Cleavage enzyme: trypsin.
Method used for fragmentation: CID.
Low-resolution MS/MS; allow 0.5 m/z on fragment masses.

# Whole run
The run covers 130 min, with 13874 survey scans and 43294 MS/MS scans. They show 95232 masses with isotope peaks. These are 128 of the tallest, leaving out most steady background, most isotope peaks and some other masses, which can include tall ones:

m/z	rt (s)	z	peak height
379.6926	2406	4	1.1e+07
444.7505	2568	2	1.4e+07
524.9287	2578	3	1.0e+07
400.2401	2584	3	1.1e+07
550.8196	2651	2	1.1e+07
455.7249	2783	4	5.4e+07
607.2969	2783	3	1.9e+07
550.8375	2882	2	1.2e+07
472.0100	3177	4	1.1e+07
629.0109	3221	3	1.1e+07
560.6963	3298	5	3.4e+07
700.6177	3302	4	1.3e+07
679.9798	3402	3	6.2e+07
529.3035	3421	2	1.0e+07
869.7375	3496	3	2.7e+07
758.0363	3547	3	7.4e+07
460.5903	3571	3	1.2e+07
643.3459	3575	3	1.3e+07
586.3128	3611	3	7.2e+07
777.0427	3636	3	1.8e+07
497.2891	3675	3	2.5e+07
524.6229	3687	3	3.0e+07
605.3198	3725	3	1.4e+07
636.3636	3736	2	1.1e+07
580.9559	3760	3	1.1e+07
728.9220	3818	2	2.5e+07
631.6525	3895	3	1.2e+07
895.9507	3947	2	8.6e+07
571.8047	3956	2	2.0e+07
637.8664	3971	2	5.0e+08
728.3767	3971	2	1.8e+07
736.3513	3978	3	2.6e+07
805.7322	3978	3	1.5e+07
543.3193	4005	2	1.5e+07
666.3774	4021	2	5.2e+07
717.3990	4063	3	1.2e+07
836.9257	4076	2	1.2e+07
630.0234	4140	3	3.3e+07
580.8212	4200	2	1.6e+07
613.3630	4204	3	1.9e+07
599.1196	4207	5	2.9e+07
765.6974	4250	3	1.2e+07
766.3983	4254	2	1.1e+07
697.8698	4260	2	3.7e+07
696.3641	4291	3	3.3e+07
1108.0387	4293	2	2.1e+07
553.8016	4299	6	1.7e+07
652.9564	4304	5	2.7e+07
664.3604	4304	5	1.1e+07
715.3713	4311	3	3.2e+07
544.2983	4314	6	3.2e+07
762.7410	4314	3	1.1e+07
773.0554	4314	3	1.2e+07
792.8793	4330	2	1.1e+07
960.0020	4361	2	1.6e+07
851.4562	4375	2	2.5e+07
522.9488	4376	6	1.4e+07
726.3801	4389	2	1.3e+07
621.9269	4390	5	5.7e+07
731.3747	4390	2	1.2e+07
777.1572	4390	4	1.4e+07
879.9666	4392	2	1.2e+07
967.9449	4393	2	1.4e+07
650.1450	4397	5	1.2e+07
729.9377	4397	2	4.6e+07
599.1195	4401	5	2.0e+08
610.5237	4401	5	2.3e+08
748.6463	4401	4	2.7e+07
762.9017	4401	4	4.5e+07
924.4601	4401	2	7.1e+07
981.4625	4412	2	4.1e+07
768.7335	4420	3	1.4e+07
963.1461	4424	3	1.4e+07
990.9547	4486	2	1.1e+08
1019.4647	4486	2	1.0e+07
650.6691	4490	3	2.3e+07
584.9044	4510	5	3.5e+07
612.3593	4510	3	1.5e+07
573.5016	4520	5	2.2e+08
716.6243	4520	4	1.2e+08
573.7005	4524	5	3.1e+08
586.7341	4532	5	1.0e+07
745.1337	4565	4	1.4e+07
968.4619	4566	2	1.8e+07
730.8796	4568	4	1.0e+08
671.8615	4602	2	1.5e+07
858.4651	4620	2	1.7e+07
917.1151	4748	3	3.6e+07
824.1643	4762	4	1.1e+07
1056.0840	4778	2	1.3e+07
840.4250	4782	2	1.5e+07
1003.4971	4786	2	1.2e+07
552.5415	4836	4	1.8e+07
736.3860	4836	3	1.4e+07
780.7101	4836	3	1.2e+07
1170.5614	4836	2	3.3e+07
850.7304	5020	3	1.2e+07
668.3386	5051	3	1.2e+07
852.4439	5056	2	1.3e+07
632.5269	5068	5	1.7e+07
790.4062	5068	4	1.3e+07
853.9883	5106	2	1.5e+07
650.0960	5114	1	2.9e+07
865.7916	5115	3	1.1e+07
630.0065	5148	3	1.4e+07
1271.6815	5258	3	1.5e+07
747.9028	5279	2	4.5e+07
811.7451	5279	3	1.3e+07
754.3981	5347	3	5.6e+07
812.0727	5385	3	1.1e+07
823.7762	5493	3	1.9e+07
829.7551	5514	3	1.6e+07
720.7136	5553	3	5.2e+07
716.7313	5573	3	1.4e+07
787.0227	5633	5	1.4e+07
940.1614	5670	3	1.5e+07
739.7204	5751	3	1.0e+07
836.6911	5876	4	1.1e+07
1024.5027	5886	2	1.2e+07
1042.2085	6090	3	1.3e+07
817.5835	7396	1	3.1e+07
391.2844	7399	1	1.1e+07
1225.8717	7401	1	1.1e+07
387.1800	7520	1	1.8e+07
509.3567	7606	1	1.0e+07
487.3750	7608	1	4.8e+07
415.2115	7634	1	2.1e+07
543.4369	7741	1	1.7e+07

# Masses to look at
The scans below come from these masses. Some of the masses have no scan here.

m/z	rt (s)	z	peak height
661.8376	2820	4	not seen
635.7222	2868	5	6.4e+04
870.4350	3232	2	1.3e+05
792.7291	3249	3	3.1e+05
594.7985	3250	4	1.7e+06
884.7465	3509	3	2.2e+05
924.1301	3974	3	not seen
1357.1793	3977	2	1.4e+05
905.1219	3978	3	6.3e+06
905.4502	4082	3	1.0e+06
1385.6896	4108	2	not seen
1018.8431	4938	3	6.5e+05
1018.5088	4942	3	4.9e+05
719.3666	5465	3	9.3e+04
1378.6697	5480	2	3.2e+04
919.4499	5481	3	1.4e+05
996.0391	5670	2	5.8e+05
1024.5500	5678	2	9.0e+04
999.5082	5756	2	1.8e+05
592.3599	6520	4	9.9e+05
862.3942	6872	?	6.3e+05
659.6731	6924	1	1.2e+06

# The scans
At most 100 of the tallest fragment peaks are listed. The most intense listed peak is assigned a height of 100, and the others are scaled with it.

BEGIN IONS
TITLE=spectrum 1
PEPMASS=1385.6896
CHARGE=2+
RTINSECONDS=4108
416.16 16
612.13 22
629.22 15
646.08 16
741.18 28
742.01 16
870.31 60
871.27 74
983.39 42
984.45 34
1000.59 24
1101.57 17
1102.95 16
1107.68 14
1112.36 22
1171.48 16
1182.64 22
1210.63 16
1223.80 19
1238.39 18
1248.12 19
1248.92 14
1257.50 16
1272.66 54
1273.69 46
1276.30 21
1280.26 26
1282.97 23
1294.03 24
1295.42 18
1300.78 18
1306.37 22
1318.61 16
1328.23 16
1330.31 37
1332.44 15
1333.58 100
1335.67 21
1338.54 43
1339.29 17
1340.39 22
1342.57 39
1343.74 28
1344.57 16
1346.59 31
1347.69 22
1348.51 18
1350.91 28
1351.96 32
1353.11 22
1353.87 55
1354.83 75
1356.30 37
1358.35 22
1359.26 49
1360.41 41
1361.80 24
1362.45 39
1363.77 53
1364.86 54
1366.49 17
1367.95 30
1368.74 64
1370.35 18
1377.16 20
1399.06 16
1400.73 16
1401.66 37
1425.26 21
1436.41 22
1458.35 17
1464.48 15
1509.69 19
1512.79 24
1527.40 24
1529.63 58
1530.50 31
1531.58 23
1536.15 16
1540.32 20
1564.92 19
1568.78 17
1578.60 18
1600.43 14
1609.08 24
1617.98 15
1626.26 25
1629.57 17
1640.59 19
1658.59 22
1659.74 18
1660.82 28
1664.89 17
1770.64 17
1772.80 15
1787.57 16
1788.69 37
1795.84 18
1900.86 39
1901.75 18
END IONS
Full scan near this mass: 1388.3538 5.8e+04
Interpretation: [Carbamidomethyl]-IAQLEEELEEEQGNTELINDRLK (prob. 65%); none of these (prob. 35%)
Assigned peaks: 416.16 y3, 871.27 y7, 1000.59 y8, 1101.57 y9, 1272.66 y11, 1400.73 y12, 1529.63 y13, 1658.59 y14, 1900.86 y16, 1300.78 y22 2+, 612.13 b5, 870.31 b7, 983.39 b8, 1112.36 b9, 1770.64 b15, 1273.69 y11 isotope, 1530.50 y13 isotope, 1659.74 y14 isotope, 1901.75 y16 isotope

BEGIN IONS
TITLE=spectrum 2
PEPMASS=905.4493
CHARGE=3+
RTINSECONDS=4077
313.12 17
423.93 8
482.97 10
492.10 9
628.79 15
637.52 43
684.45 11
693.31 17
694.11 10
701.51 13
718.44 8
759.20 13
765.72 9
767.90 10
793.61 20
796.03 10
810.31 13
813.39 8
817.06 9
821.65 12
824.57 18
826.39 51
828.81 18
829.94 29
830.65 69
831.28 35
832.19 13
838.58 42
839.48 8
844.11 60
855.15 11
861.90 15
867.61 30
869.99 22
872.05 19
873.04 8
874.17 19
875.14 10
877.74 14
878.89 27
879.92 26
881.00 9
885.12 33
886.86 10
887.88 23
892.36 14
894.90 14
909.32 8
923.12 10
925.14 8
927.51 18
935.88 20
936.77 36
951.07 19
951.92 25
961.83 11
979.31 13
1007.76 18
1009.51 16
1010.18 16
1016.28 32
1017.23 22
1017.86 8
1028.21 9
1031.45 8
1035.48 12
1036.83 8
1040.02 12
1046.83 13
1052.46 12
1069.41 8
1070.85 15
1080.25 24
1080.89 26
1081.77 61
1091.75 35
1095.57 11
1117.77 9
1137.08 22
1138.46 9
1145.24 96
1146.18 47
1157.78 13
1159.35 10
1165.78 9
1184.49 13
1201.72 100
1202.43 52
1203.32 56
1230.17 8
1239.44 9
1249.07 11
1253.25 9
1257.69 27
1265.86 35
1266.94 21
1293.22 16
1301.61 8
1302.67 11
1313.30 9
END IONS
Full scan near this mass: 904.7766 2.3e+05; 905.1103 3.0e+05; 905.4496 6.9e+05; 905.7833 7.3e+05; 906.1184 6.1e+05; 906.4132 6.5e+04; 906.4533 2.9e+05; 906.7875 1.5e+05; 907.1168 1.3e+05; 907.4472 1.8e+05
Interpretation: IAQLEEELEEEQGNTELIN[Deamidated]DRLK (prob. 50%); IAQLEEELEEEQGN[Deamidated]TELINDRLK (prob. 30%); none of these (prob. 20%)
Assigned peaks for the first candidate: 637.52 y11 2+, 701.51 y12 2+, 830.65 y14 2+, 894.90 y15 2+, 1016.28 y17 2+, 1145.24 y19 2+, 1201.72 y20 2+, 1265.86 y21 2+, 844.11 y21 3+, 313.12 b3, 684.45 b6, 813.39 b7, 1184.49 b10

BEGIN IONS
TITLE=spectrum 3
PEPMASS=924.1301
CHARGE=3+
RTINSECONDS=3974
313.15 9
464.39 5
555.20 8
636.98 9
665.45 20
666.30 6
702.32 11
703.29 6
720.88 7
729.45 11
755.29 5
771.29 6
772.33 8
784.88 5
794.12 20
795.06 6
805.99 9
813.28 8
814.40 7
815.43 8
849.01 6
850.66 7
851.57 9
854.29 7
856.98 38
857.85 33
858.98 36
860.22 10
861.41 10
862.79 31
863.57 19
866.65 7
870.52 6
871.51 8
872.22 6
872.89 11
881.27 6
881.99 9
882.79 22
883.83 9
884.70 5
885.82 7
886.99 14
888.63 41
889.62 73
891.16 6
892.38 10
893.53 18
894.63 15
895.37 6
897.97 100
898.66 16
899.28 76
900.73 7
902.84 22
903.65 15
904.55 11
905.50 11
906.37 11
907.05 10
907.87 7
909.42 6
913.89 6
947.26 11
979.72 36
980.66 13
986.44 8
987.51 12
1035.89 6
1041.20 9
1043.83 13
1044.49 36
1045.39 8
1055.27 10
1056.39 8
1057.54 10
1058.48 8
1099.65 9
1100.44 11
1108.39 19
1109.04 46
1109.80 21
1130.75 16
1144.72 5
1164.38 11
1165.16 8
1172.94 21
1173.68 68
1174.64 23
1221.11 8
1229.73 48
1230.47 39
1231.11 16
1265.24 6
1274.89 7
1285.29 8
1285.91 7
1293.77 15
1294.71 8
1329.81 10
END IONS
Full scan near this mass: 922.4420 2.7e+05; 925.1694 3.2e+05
Interpretation: IAQLEEELEEEQGNTELIND[Carbamidomethyl]RLK (prob. 45%); IAQLEEELEEEQGNTE[Carbamidomethyl]LINDRLK (prob. 20%); none of these (prob. 35%)
Assigned peaks for the first candidate: 702.32 y5, 815.43 y6, 1057.54 y8, 636.98 y10 2+, 1329.81 y11, 665.45 y11 2+, 729.45 y12 2+, 794.12 y13 2+, 979.72 y16 2+, 1044.49 y17 2+, 1108.39 y18 2+, 1172.94 y19 2+, 1229.73 y20 2+, 1293.77 y21 2+, 862.79 y21 3+, 313.15 b3, 555.20 b5, 813.28 b7, 909.42 b8-NH3, 703.29 y5 isotope, 1058.48 y8 isotope

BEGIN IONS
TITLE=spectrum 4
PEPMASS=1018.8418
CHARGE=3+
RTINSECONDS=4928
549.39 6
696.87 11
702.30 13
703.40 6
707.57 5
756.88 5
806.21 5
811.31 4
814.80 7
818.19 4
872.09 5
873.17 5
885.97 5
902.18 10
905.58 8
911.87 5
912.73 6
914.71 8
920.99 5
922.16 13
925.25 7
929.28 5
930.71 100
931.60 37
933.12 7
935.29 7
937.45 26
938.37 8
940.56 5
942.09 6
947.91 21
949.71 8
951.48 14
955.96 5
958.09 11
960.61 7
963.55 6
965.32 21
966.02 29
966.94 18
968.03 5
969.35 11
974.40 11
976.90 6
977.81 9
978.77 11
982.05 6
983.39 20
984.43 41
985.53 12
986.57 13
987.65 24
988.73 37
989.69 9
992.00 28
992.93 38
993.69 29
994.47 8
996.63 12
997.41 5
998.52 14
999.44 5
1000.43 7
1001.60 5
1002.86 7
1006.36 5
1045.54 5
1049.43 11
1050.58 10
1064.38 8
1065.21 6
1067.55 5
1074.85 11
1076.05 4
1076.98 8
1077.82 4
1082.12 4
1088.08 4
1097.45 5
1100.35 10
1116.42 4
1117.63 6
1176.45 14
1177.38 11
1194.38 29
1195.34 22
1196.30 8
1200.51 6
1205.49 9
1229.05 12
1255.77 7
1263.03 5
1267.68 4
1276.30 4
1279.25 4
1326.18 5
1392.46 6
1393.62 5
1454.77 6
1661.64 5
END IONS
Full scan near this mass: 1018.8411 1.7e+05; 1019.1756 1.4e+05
Interpretation: LEDGTEFDSSLPQNQPFVFSLGTGQVIK with an M+1 precursor (prob. 65%); none of these (prob. 35%)
Assigned peaks: 702.30 y7, 1049.43 y10, 696.87 y13 2+, 818.19 y15 2+, 930.71 y17 2+, 1194.38 b11, 1661.64 b15, 1176.45 b11-H2O or b21 2+, 1205.49 y22 2+ or b22 2+, 703.40 y7 isotope, 1195.34 b11 isotope

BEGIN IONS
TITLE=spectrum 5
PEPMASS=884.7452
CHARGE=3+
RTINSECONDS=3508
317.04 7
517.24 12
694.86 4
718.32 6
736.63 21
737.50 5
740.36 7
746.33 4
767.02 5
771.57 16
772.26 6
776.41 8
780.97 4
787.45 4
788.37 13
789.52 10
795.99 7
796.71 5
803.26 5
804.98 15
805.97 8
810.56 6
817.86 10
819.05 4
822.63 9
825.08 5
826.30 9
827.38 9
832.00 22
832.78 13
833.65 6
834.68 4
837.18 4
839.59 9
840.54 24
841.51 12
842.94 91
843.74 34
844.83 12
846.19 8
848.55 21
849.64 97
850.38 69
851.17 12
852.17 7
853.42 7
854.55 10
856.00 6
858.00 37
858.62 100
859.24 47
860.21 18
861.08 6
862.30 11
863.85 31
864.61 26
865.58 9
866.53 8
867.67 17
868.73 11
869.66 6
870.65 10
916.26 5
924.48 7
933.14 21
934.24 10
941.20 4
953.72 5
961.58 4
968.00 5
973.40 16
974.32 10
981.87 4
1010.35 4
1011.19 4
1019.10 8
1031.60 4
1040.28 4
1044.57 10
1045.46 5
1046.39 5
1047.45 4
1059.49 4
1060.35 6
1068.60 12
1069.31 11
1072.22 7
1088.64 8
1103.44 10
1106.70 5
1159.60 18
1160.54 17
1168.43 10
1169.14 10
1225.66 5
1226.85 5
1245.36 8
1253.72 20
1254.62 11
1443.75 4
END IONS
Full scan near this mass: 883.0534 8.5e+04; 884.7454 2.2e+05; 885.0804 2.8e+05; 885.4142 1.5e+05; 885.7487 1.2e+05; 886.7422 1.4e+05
Interpretation: no peptide assigned

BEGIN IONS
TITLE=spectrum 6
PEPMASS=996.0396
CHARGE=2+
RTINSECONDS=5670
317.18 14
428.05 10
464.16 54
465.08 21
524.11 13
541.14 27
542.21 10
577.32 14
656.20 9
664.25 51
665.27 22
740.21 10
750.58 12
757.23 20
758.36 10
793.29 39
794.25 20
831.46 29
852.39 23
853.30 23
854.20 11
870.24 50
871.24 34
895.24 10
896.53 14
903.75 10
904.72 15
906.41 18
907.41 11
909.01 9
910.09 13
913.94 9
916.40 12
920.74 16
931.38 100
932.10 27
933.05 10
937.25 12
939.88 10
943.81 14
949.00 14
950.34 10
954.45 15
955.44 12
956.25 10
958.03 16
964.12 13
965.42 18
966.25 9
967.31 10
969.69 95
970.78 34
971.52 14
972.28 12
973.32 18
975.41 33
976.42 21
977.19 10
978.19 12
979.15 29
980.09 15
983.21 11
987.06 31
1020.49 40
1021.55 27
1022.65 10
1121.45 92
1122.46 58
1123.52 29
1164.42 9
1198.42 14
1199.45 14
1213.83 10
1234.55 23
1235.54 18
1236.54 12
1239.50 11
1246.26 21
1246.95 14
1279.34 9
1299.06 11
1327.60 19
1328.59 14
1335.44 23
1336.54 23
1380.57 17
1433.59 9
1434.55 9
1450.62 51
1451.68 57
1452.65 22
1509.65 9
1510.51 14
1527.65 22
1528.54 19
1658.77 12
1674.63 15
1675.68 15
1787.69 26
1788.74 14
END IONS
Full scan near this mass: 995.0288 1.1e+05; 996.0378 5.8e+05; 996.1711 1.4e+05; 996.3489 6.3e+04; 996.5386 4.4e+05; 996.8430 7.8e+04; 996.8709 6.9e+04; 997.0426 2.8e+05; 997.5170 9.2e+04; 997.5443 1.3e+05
Interpretation: AIENIDTLTNLESLFLGK (prob. 99%)
Assigned peaks: 317.18 y3, 464.16 y4, 577.32 y5, 664.25 y6, 793.29 y7, 906.41 y8, 1020.49 y9, 1121.45 y10, 1234.55 y11, 1450.62 y13, 428.05 b4, 541.14 b5, 656.20 b6, 757.23 b7, 870.24 b8, 1198.42 b11, 1327.60 b12, 1527.65 b14, 1674.63 b15, 1433.59 y13-NH3, 524.11 b5-NH3, 740.21 b7-NH3, 852.39 b8-H2O, 1509.65 b14-H2O, 987.06 precursor-H2O 2+, 465.08 y4 isotope, 542.21 b5 isotope, 665.27 y6 isotope, 758.36 b7 isotope, 794.25 y7 isotope, 871.24 b8 isotope, 907.41 y8 isotope, 1021.55 y9 isotope, 1122.46 y10 isotope, 1235.54 y11 isotope, 1328.59 b12 isotope, 1434.55 y13-NH3 isotope, 1451.68 y13 isotope, 1528.54 b14 isotope, 1675.68 b15 isotope

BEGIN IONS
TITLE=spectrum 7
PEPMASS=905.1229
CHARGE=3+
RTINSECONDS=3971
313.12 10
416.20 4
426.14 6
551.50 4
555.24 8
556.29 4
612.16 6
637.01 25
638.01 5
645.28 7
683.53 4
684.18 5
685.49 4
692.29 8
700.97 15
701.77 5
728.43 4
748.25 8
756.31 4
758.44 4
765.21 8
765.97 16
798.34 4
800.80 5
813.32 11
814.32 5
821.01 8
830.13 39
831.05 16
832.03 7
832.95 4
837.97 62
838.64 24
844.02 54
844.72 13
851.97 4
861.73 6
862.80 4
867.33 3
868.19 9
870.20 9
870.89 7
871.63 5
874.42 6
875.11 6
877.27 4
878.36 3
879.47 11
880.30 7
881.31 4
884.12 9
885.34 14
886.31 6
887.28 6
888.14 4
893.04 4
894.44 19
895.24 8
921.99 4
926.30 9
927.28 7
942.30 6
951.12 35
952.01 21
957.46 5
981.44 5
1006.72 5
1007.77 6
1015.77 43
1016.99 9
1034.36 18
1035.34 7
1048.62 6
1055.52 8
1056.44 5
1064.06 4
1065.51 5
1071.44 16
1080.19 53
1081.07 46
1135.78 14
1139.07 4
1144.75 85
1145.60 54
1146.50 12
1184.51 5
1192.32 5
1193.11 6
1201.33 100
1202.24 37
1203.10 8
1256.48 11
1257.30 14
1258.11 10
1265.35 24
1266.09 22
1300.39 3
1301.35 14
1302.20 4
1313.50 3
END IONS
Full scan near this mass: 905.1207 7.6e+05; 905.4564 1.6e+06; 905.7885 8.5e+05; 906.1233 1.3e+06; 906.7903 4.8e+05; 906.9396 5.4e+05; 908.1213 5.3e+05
Interpretation: IAQLEEELEEEQGNTELINDRLK (prob. 99%)
Assigned peaks: 416.20 y3, 645.28 y5, 758.44 y6, 871.63 y7, 637.01 y11 2+, 700.97 y12 2+, 765.21 y13 2+, 830.13 y14 2+, 894.44 y15 2+, 951.12 y16 2+, 1015.77 y17 2+, 1080.19 y18 2+, 1144.75 y19 2+, 1201.33 y20 2+, 1265.35 y21 2+, 844.02 y21 3+, 313.12 b3, 426.14 b4, 555.24 b5, 813.32 b7, 926.30 b8, 1055.52 b9, 1184.51 b10, 1313.50 b11, 1135.78 y19-H2O 2+, 814.32 b7 isotope, 927.28 b8 isotope, 1056.44 b9 isotope

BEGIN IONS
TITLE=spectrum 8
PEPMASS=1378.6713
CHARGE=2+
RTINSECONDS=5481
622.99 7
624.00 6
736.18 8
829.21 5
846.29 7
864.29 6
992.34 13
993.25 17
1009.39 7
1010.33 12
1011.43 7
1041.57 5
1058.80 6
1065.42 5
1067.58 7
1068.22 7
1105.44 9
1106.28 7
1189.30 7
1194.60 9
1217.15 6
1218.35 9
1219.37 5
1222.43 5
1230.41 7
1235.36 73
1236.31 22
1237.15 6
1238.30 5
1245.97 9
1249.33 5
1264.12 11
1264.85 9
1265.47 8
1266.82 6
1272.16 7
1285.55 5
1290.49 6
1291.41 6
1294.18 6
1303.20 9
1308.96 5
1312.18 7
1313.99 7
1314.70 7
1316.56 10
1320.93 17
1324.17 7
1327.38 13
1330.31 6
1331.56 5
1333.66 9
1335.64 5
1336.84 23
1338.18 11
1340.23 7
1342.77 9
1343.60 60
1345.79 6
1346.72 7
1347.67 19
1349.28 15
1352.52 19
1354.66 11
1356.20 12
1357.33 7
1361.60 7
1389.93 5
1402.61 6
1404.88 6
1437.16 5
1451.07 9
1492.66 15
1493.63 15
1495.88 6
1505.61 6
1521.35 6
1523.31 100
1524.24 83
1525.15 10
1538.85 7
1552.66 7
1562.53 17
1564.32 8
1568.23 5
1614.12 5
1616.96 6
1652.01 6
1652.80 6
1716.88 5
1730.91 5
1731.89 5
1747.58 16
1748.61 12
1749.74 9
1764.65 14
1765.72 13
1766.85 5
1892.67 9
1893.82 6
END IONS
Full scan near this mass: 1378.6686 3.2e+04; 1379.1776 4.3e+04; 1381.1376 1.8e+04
Interpretation: QNLLQAAGNVGQASGELLQQIGESDTD (prob. 90%)
Assigned peaks: 622.99 y6, 736.18 y7, 864.29 y8, 1105.44 y10, 1218.35 y11, 1347.67 y12, 1562.53 y15, 1747.58 y17, 1009.39 b10, 1194.60 b12, 1265.47 b13, 1352.52 b14, 1764.65 b18, 1892.67 b19, 1335.64 b14-NH3, 992.34 y9 or b10-NH3, 1106.28 y10 isotope, 1219.37 y11 isotope, 1748.61 y17 isotope, 1765.72 b18 isotope, 1893.82 b19 isotope

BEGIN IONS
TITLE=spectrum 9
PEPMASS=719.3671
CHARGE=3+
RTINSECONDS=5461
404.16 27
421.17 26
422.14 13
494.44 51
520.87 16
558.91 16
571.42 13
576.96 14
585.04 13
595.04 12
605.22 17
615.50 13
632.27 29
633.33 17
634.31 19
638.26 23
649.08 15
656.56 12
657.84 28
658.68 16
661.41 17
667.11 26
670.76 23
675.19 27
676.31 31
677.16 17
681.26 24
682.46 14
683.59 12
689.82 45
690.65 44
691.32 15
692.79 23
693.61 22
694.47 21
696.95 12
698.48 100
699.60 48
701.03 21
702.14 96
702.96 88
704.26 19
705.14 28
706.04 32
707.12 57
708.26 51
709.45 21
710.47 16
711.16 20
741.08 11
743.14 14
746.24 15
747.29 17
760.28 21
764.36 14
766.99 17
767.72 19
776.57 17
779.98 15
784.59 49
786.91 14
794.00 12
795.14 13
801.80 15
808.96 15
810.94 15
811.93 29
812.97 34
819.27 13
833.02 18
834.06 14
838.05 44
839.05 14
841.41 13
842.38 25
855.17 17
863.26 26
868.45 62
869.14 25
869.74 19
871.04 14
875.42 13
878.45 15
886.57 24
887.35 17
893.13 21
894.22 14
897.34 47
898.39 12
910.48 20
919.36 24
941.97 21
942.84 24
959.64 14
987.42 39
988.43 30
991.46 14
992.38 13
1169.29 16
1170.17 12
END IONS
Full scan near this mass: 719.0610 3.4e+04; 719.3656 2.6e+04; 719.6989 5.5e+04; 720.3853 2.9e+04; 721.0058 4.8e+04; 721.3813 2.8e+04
Interpretation: C[Carbamidomethyl]VEQTGAFFEPTLAALFVR (prob. 90%)
Assigned peaks: 421.17 y3, 605.22 y5, 676.31 y6, 987.42 y9, 494.44 y9 2+, 558.91 y10 2+, 632.27 y11 2+, 706.04 y12 2+, 675.19 b6, 746.24 b7, 520.87 b9 2+, 1169.29 b10, 776.57 b14 2+, 868.45 b16 2+, 941.97 b17 2+, 991.46 b18 2+, 677.16 y6 isotope, 988.43 y9 isotope, 1170.17 b10 isotope

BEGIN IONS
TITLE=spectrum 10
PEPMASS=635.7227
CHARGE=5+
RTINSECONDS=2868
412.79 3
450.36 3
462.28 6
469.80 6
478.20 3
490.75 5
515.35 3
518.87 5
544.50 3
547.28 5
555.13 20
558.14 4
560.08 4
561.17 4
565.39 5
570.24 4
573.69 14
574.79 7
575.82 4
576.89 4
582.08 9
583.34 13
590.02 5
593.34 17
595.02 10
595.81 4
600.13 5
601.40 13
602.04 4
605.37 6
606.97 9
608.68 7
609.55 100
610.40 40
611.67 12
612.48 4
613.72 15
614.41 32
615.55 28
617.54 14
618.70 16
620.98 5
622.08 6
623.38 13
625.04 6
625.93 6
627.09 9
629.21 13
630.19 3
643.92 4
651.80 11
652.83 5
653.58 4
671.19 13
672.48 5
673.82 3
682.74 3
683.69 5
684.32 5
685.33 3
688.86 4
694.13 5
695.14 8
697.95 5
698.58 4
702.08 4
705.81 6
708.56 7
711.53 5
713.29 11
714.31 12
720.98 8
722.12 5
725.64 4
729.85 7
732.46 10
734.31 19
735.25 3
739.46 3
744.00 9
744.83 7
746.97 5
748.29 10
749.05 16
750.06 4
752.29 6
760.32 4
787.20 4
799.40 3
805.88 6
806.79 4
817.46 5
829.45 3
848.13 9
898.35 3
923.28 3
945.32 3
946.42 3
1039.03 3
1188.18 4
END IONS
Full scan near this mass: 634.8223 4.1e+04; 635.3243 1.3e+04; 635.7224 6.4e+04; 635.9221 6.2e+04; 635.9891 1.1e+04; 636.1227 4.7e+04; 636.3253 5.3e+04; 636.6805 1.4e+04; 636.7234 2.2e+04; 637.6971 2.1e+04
Interpretation: not identified

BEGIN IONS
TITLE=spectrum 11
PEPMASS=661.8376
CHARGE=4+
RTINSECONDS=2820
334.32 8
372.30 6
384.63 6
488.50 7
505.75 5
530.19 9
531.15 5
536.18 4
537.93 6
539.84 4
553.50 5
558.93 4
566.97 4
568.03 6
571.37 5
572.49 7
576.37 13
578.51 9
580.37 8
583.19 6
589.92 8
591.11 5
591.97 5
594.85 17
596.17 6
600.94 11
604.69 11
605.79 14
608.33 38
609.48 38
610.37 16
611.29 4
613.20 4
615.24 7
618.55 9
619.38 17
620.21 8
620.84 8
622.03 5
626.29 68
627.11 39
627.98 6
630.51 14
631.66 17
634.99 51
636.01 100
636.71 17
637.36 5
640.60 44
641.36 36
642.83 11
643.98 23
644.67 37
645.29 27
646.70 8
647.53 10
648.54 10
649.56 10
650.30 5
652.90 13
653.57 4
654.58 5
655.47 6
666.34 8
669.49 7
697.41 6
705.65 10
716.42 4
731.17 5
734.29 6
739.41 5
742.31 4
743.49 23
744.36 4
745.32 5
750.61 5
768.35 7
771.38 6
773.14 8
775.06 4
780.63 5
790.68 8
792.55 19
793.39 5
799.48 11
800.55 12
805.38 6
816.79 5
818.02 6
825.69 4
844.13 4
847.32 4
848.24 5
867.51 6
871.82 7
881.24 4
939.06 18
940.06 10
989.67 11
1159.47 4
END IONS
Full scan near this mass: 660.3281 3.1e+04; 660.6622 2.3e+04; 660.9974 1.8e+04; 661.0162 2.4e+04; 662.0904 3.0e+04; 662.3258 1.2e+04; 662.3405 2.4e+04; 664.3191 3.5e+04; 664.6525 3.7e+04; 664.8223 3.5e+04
Interpretation: unidentified

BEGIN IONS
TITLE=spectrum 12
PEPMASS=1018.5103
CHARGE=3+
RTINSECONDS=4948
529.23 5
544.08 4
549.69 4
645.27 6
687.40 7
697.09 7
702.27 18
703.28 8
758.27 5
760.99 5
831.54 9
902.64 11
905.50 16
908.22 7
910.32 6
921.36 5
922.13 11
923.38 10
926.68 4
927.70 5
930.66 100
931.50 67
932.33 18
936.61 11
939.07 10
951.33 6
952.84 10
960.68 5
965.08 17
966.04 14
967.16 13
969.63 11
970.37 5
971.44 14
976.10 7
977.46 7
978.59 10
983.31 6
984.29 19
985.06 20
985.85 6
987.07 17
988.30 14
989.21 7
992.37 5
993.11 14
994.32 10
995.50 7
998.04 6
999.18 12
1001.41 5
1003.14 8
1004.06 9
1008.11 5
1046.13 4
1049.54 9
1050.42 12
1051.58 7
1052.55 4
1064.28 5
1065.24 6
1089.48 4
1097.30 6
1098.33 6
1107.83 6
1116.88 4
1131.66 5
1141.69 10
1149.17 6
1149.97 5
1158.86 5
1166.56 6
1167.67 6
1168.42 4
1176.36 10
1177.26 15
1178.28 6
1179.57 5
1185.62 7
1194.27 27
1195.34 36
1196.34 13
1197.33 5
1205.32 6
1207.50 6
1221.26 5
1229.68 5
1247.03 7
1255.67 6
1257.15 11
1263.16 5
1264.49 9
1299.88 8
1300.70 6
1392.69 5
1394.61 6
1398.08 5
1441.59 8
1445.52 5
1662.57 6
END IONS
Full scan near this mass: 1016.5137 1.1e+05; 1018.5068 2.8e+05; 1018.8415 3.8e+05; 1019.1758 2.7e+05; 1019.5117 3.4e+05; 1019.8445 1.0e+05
Interpretation: LEDGTEFDSSLPQNQPFVFSLGTGQVIK (prob. 90%)
Assigned peaks: 702.27 y7, 902.64 y9, 1049.54 y10, 1392.69 y13, 760.99 y14 2+, 930.66 y17 2+, 987.07 y18 2+, 1194.27 b11, 831.54 b15 2+, 1003.14 b18 2+, 1176.36 b11-H2O or b21 2+, 703.28 y7 isotope

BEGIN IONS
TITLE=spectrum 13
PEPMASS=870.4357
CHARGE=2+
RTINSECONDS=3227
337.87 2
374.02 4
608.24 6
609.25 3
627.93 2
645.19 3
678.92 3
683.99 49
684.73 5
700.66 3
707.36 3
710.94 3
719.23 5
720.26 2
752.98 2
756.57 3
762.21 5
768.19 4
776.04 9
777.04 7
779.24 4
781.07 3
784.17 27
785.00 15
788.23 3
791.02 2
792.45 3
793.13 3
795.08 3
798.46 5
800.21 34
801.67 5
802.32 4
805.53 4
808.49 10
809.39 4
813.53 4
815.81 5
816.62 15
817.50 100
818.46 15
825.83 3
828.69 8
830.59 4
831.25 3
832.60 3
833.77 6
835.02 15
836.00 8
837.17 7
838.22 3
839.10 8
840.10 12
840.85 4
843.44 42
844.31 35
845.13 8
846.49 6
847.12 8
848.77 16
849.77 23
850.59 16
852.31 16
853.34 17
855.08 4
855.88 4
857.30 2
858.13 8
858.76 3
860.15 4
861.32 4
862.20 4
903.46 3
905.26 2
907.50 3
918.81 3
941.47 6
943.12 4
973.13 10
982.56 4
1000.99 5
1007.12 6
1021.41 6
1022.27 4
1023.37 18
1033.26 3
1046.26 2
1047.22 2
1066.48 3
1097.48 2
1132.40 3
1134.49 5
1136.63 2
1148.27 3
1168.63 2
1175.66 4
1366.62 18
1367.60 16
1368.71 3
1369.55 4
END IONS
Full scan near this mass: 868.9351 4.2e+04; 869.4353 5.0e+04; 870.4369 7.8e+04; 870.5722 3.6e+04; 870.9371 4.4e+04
Interpretation: STGGAPTFNVTVTM[Carbamidomethyl]TAK (prob. 70%); none of these (prob. 30%)
Assigned peaks: 608.24 y5, 707.36 y6, 808.49 y7, 907.50 y8, 1168.63 y10, 1366.62 y12, 683.99 y12 2+, 374.02 b5, 609.25 y5 isotope, 809.39 y7 isotope, 1367.60 y12 isotope

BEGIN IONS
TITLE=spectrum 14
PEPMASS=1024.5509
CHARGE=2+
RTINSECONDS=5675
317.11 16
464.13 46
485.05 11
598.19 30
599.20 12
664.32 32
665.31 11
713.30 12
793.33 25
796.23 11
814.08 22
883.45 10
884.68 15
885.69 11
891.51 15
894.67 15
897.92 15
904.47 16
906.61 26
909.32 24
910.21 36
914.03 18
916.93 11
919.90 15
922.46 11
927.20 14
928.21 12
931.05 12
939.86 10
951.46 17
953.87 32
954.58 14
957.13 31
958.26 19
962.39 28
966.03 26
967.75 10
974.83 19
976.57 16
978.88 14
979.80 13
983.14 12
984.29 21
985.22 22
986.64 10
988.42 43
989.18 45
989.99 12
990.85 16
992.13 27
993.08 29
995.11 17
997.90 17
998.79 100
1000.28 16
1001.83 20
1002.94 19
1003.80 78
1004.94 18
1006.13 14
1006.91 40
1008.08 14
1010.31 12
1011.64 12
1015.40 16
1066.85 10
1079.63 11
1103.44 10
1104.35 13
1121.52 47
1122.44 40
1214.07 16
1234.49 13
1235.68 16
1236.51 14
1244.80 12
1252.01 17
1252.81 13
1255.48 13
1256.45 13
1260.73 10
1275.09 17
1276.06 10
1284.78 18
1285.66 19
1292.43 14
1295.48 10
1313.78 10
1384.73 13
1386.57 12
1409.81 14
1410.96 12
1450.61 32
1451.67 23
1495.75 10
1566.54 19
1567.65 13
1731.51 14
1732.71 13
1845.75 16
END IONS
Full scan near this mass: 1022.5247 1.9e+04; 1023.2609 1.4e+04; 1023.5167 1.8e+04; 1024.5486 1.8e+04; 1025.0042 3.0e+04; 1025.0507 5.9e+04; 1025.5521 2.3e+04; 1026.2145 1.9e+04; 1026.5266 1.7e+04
Against scan 6, this peptide measures about 57.02 Da heavier. Recurring here: that scan's y3, y4, y6, y7, y10, y11 and y13. Moved by the same mass: that scan's b4 to 485.05, b5 to 598.19, b6 to 713.30, b11 to 1255.48, b12 to 1384.73.
Interpretation: [Carbamidomethyl]-AIENIDTLTNLESLFLGK (prob. 70%); none of these (prob. 30%)
Assigned peaks: 317.11 y3, 464.13 y4, 664.32 y6, 793.33 y7, 1121.52 y10, 1234.49 y11, 1450.61 y13, 485.05 b4, 598.19 b5, 713.30 b6, 1255.48 b11, 1384.73 b12, 796.23 b7-H2O, 909.32 b8-H2O, 1010.31 b9-H2O, 1015.40 precursor-H2O 2+, 599.20 b5 isotope, 665.31 y6 isotope, 1122.44 y10 isotope, 1256.45 b11 isotope, 1451.67 y13 isotope

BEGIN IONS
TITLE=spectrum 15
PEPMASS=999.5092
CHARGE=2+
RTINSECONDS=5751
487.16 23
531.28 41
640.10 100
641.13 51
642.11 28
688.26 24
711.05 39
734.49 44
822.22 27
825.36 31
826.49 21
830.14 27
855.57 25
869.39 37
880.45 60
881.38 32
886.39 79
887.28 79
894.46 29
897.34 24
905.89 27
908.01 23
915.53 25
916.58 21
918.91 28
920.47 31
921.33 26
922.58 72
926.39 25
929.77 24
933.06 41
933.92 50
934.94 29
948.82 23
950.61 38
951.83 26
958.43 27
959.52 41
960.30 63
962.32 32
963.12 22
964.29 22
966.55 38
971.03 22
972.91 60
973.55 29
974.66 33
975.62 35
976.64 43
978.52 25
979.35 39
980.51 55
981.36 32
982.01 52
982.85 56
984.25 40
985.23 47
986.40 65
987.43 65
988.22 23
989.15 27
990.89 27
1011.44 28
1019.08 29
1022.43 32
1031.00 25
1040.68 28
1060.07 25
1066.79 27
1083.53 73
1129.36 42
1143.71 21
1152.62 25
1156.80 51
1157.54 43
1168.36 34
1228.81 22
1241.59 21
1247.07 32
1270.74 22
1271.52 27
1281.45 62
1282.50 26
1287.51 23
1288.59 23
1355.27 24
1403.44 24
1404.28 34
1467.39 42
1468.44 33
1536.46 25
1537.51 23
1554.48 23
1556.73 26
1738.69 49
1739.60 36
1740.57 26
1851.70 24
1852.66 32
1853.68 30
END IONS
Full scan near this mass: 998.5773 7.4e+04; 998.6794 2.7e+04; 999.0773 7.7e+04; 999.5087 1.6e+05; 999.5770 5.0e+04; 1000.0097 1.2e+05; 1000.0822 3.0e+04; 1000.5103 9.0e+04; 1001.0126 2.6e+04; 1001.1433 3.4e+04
Interpretation: [Gln->pyro-Glu]-QDEVNAAWDRLWSLALK (prob. 99%)
Assigned peaks: 531.28 y5, 986.40 y8, 1287.51 y10, 886.39 y15 2+, 640.10 b6, 711.05 b7, 897.34 b8, 1168.36 b10, 1281.45 b11, 1467.39 b12, 1554.48 b13, 1738.69 b15, 1851.70 b16, 926.39 b16 2+, 1536.46 b13-H2O, 641.13 b6 isotope, 1282.50 b11 isotope, 1288.59 y10 isotope, 1468.44 b12 isotope, 1739.60 b15 isotope, 1852.66 b16 isotope

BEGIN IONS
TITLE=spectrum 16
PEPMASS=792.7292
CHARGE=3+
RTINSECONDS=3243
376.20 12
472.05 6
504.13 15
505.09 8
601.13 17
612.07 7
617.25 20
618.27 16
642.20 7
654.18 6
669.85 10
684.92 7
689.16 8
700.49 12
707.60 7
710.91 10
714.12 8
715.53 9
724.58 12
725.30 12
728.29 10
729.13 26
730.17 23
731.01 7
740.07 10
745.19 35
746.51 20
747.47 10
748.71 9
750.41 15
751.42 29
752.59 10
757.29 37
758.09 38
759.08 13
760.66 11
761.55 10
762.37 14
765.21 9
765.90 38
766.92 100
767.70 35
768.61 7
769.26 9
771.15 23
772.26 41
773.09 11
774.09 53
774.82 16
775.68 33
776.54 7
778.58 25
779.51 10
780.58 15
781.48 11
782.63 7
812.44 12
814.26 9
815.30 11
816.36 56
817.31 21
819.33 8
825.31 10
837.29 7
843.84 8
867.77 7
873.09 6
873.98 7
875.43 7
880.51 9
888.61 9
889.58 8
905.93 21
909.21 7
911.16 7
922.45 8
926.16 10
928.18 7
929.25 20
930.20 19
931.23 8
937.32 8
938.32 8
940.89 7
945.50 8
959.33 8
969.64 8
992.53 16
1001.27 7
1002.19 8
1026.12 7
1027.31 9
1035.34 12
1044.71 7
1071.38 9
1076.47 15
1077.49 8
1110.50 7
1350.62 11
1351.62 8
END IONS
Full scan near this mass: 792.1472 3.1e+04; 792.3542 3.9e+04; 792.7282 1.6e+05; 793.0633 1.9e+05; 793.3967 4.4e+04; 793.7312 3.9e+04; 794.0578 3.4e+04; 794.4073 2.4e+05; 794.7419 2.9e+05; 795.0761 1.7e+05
Interpretation: RDEAEKTPVGGC[Carbamidomethyl]FLAQLQSGGR (prob. 99%)
Assigned peaks: 376.20 y4, 504.13 y5, 617.25 y6, 745.19 y7, 929.25 y9, 1076.47 y10, 1350.62 y13, 725.30 y14 2+, 774.09 y15 2+, 888.61 y17 2+, 1110.50 y21 2+, 472.05 b4, 601.13 b5, 729.13 b6, 880.51 b16 2+, 909.21 b8-H2O, 772.26 b14-H2O 2+ or b14-NH3 2+, 816.36 y8 or b15 2+, 1077.49 y10 isotope, 1351.62 y13 isotope

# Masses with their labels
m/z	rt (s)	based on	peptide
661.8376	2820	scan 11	unknown
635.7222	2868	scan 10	unknown
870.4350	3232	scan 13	STGGAPTFNVTVTM[Carbamidomethyl]TAK (uncertain)
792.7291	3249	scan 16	RDEAEKTPVGGC[Carbamidomethyl]FLAQLQSGGR
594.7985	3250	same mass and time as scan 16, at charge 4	RDEAEKTPVGGC[Carbamidomethyl]FLAQLQSGGR
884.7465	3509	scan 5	unknown
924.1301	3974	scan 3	IAQLEEELEEEQGNTELIND[Carbamidomethyl]RLK (only a guess)
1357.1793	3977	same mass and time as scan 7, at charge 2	IAQLEEELEEEQGNTELINDRLK
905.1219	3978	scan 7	IAQLEEELEEEQGNTELINDRLK
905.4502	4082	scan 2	IAQLEEELEEEQGNTELIN[Deamidated]DRLK (site uncertain)
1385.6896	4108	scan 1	[Carbamidomethyl]-IAQLEEELEEEQGNTELINDRLK (uncertain)
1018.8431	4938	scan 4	LEDGTEFDSSLPQNQPFVFSLGTGQVIK with an M+1 precursor (uncertain)
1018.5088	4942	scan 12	LEDGTEFDSSLPQNQPFVFSLGTGQVIK
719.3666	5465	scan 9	C[Carbamidomethyl]VEQTGAFFEPTLAALFVR
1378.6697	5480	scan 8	QNLLQAAGNVGQASGELLQQIGESDTD
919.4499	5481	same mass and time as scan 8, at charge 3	QNLLQAAGNVGQASGELLQQIGESDTD
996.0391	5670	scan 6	AIENIDTLTNLESLFLGK
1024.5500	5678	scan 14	[Carbamidomethyl]-AIENIDTLTNLESLFLGK (uncertain)
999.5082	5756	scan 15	[Gln->pyro-Glu]-QDEVNAAWDRLWSLALK
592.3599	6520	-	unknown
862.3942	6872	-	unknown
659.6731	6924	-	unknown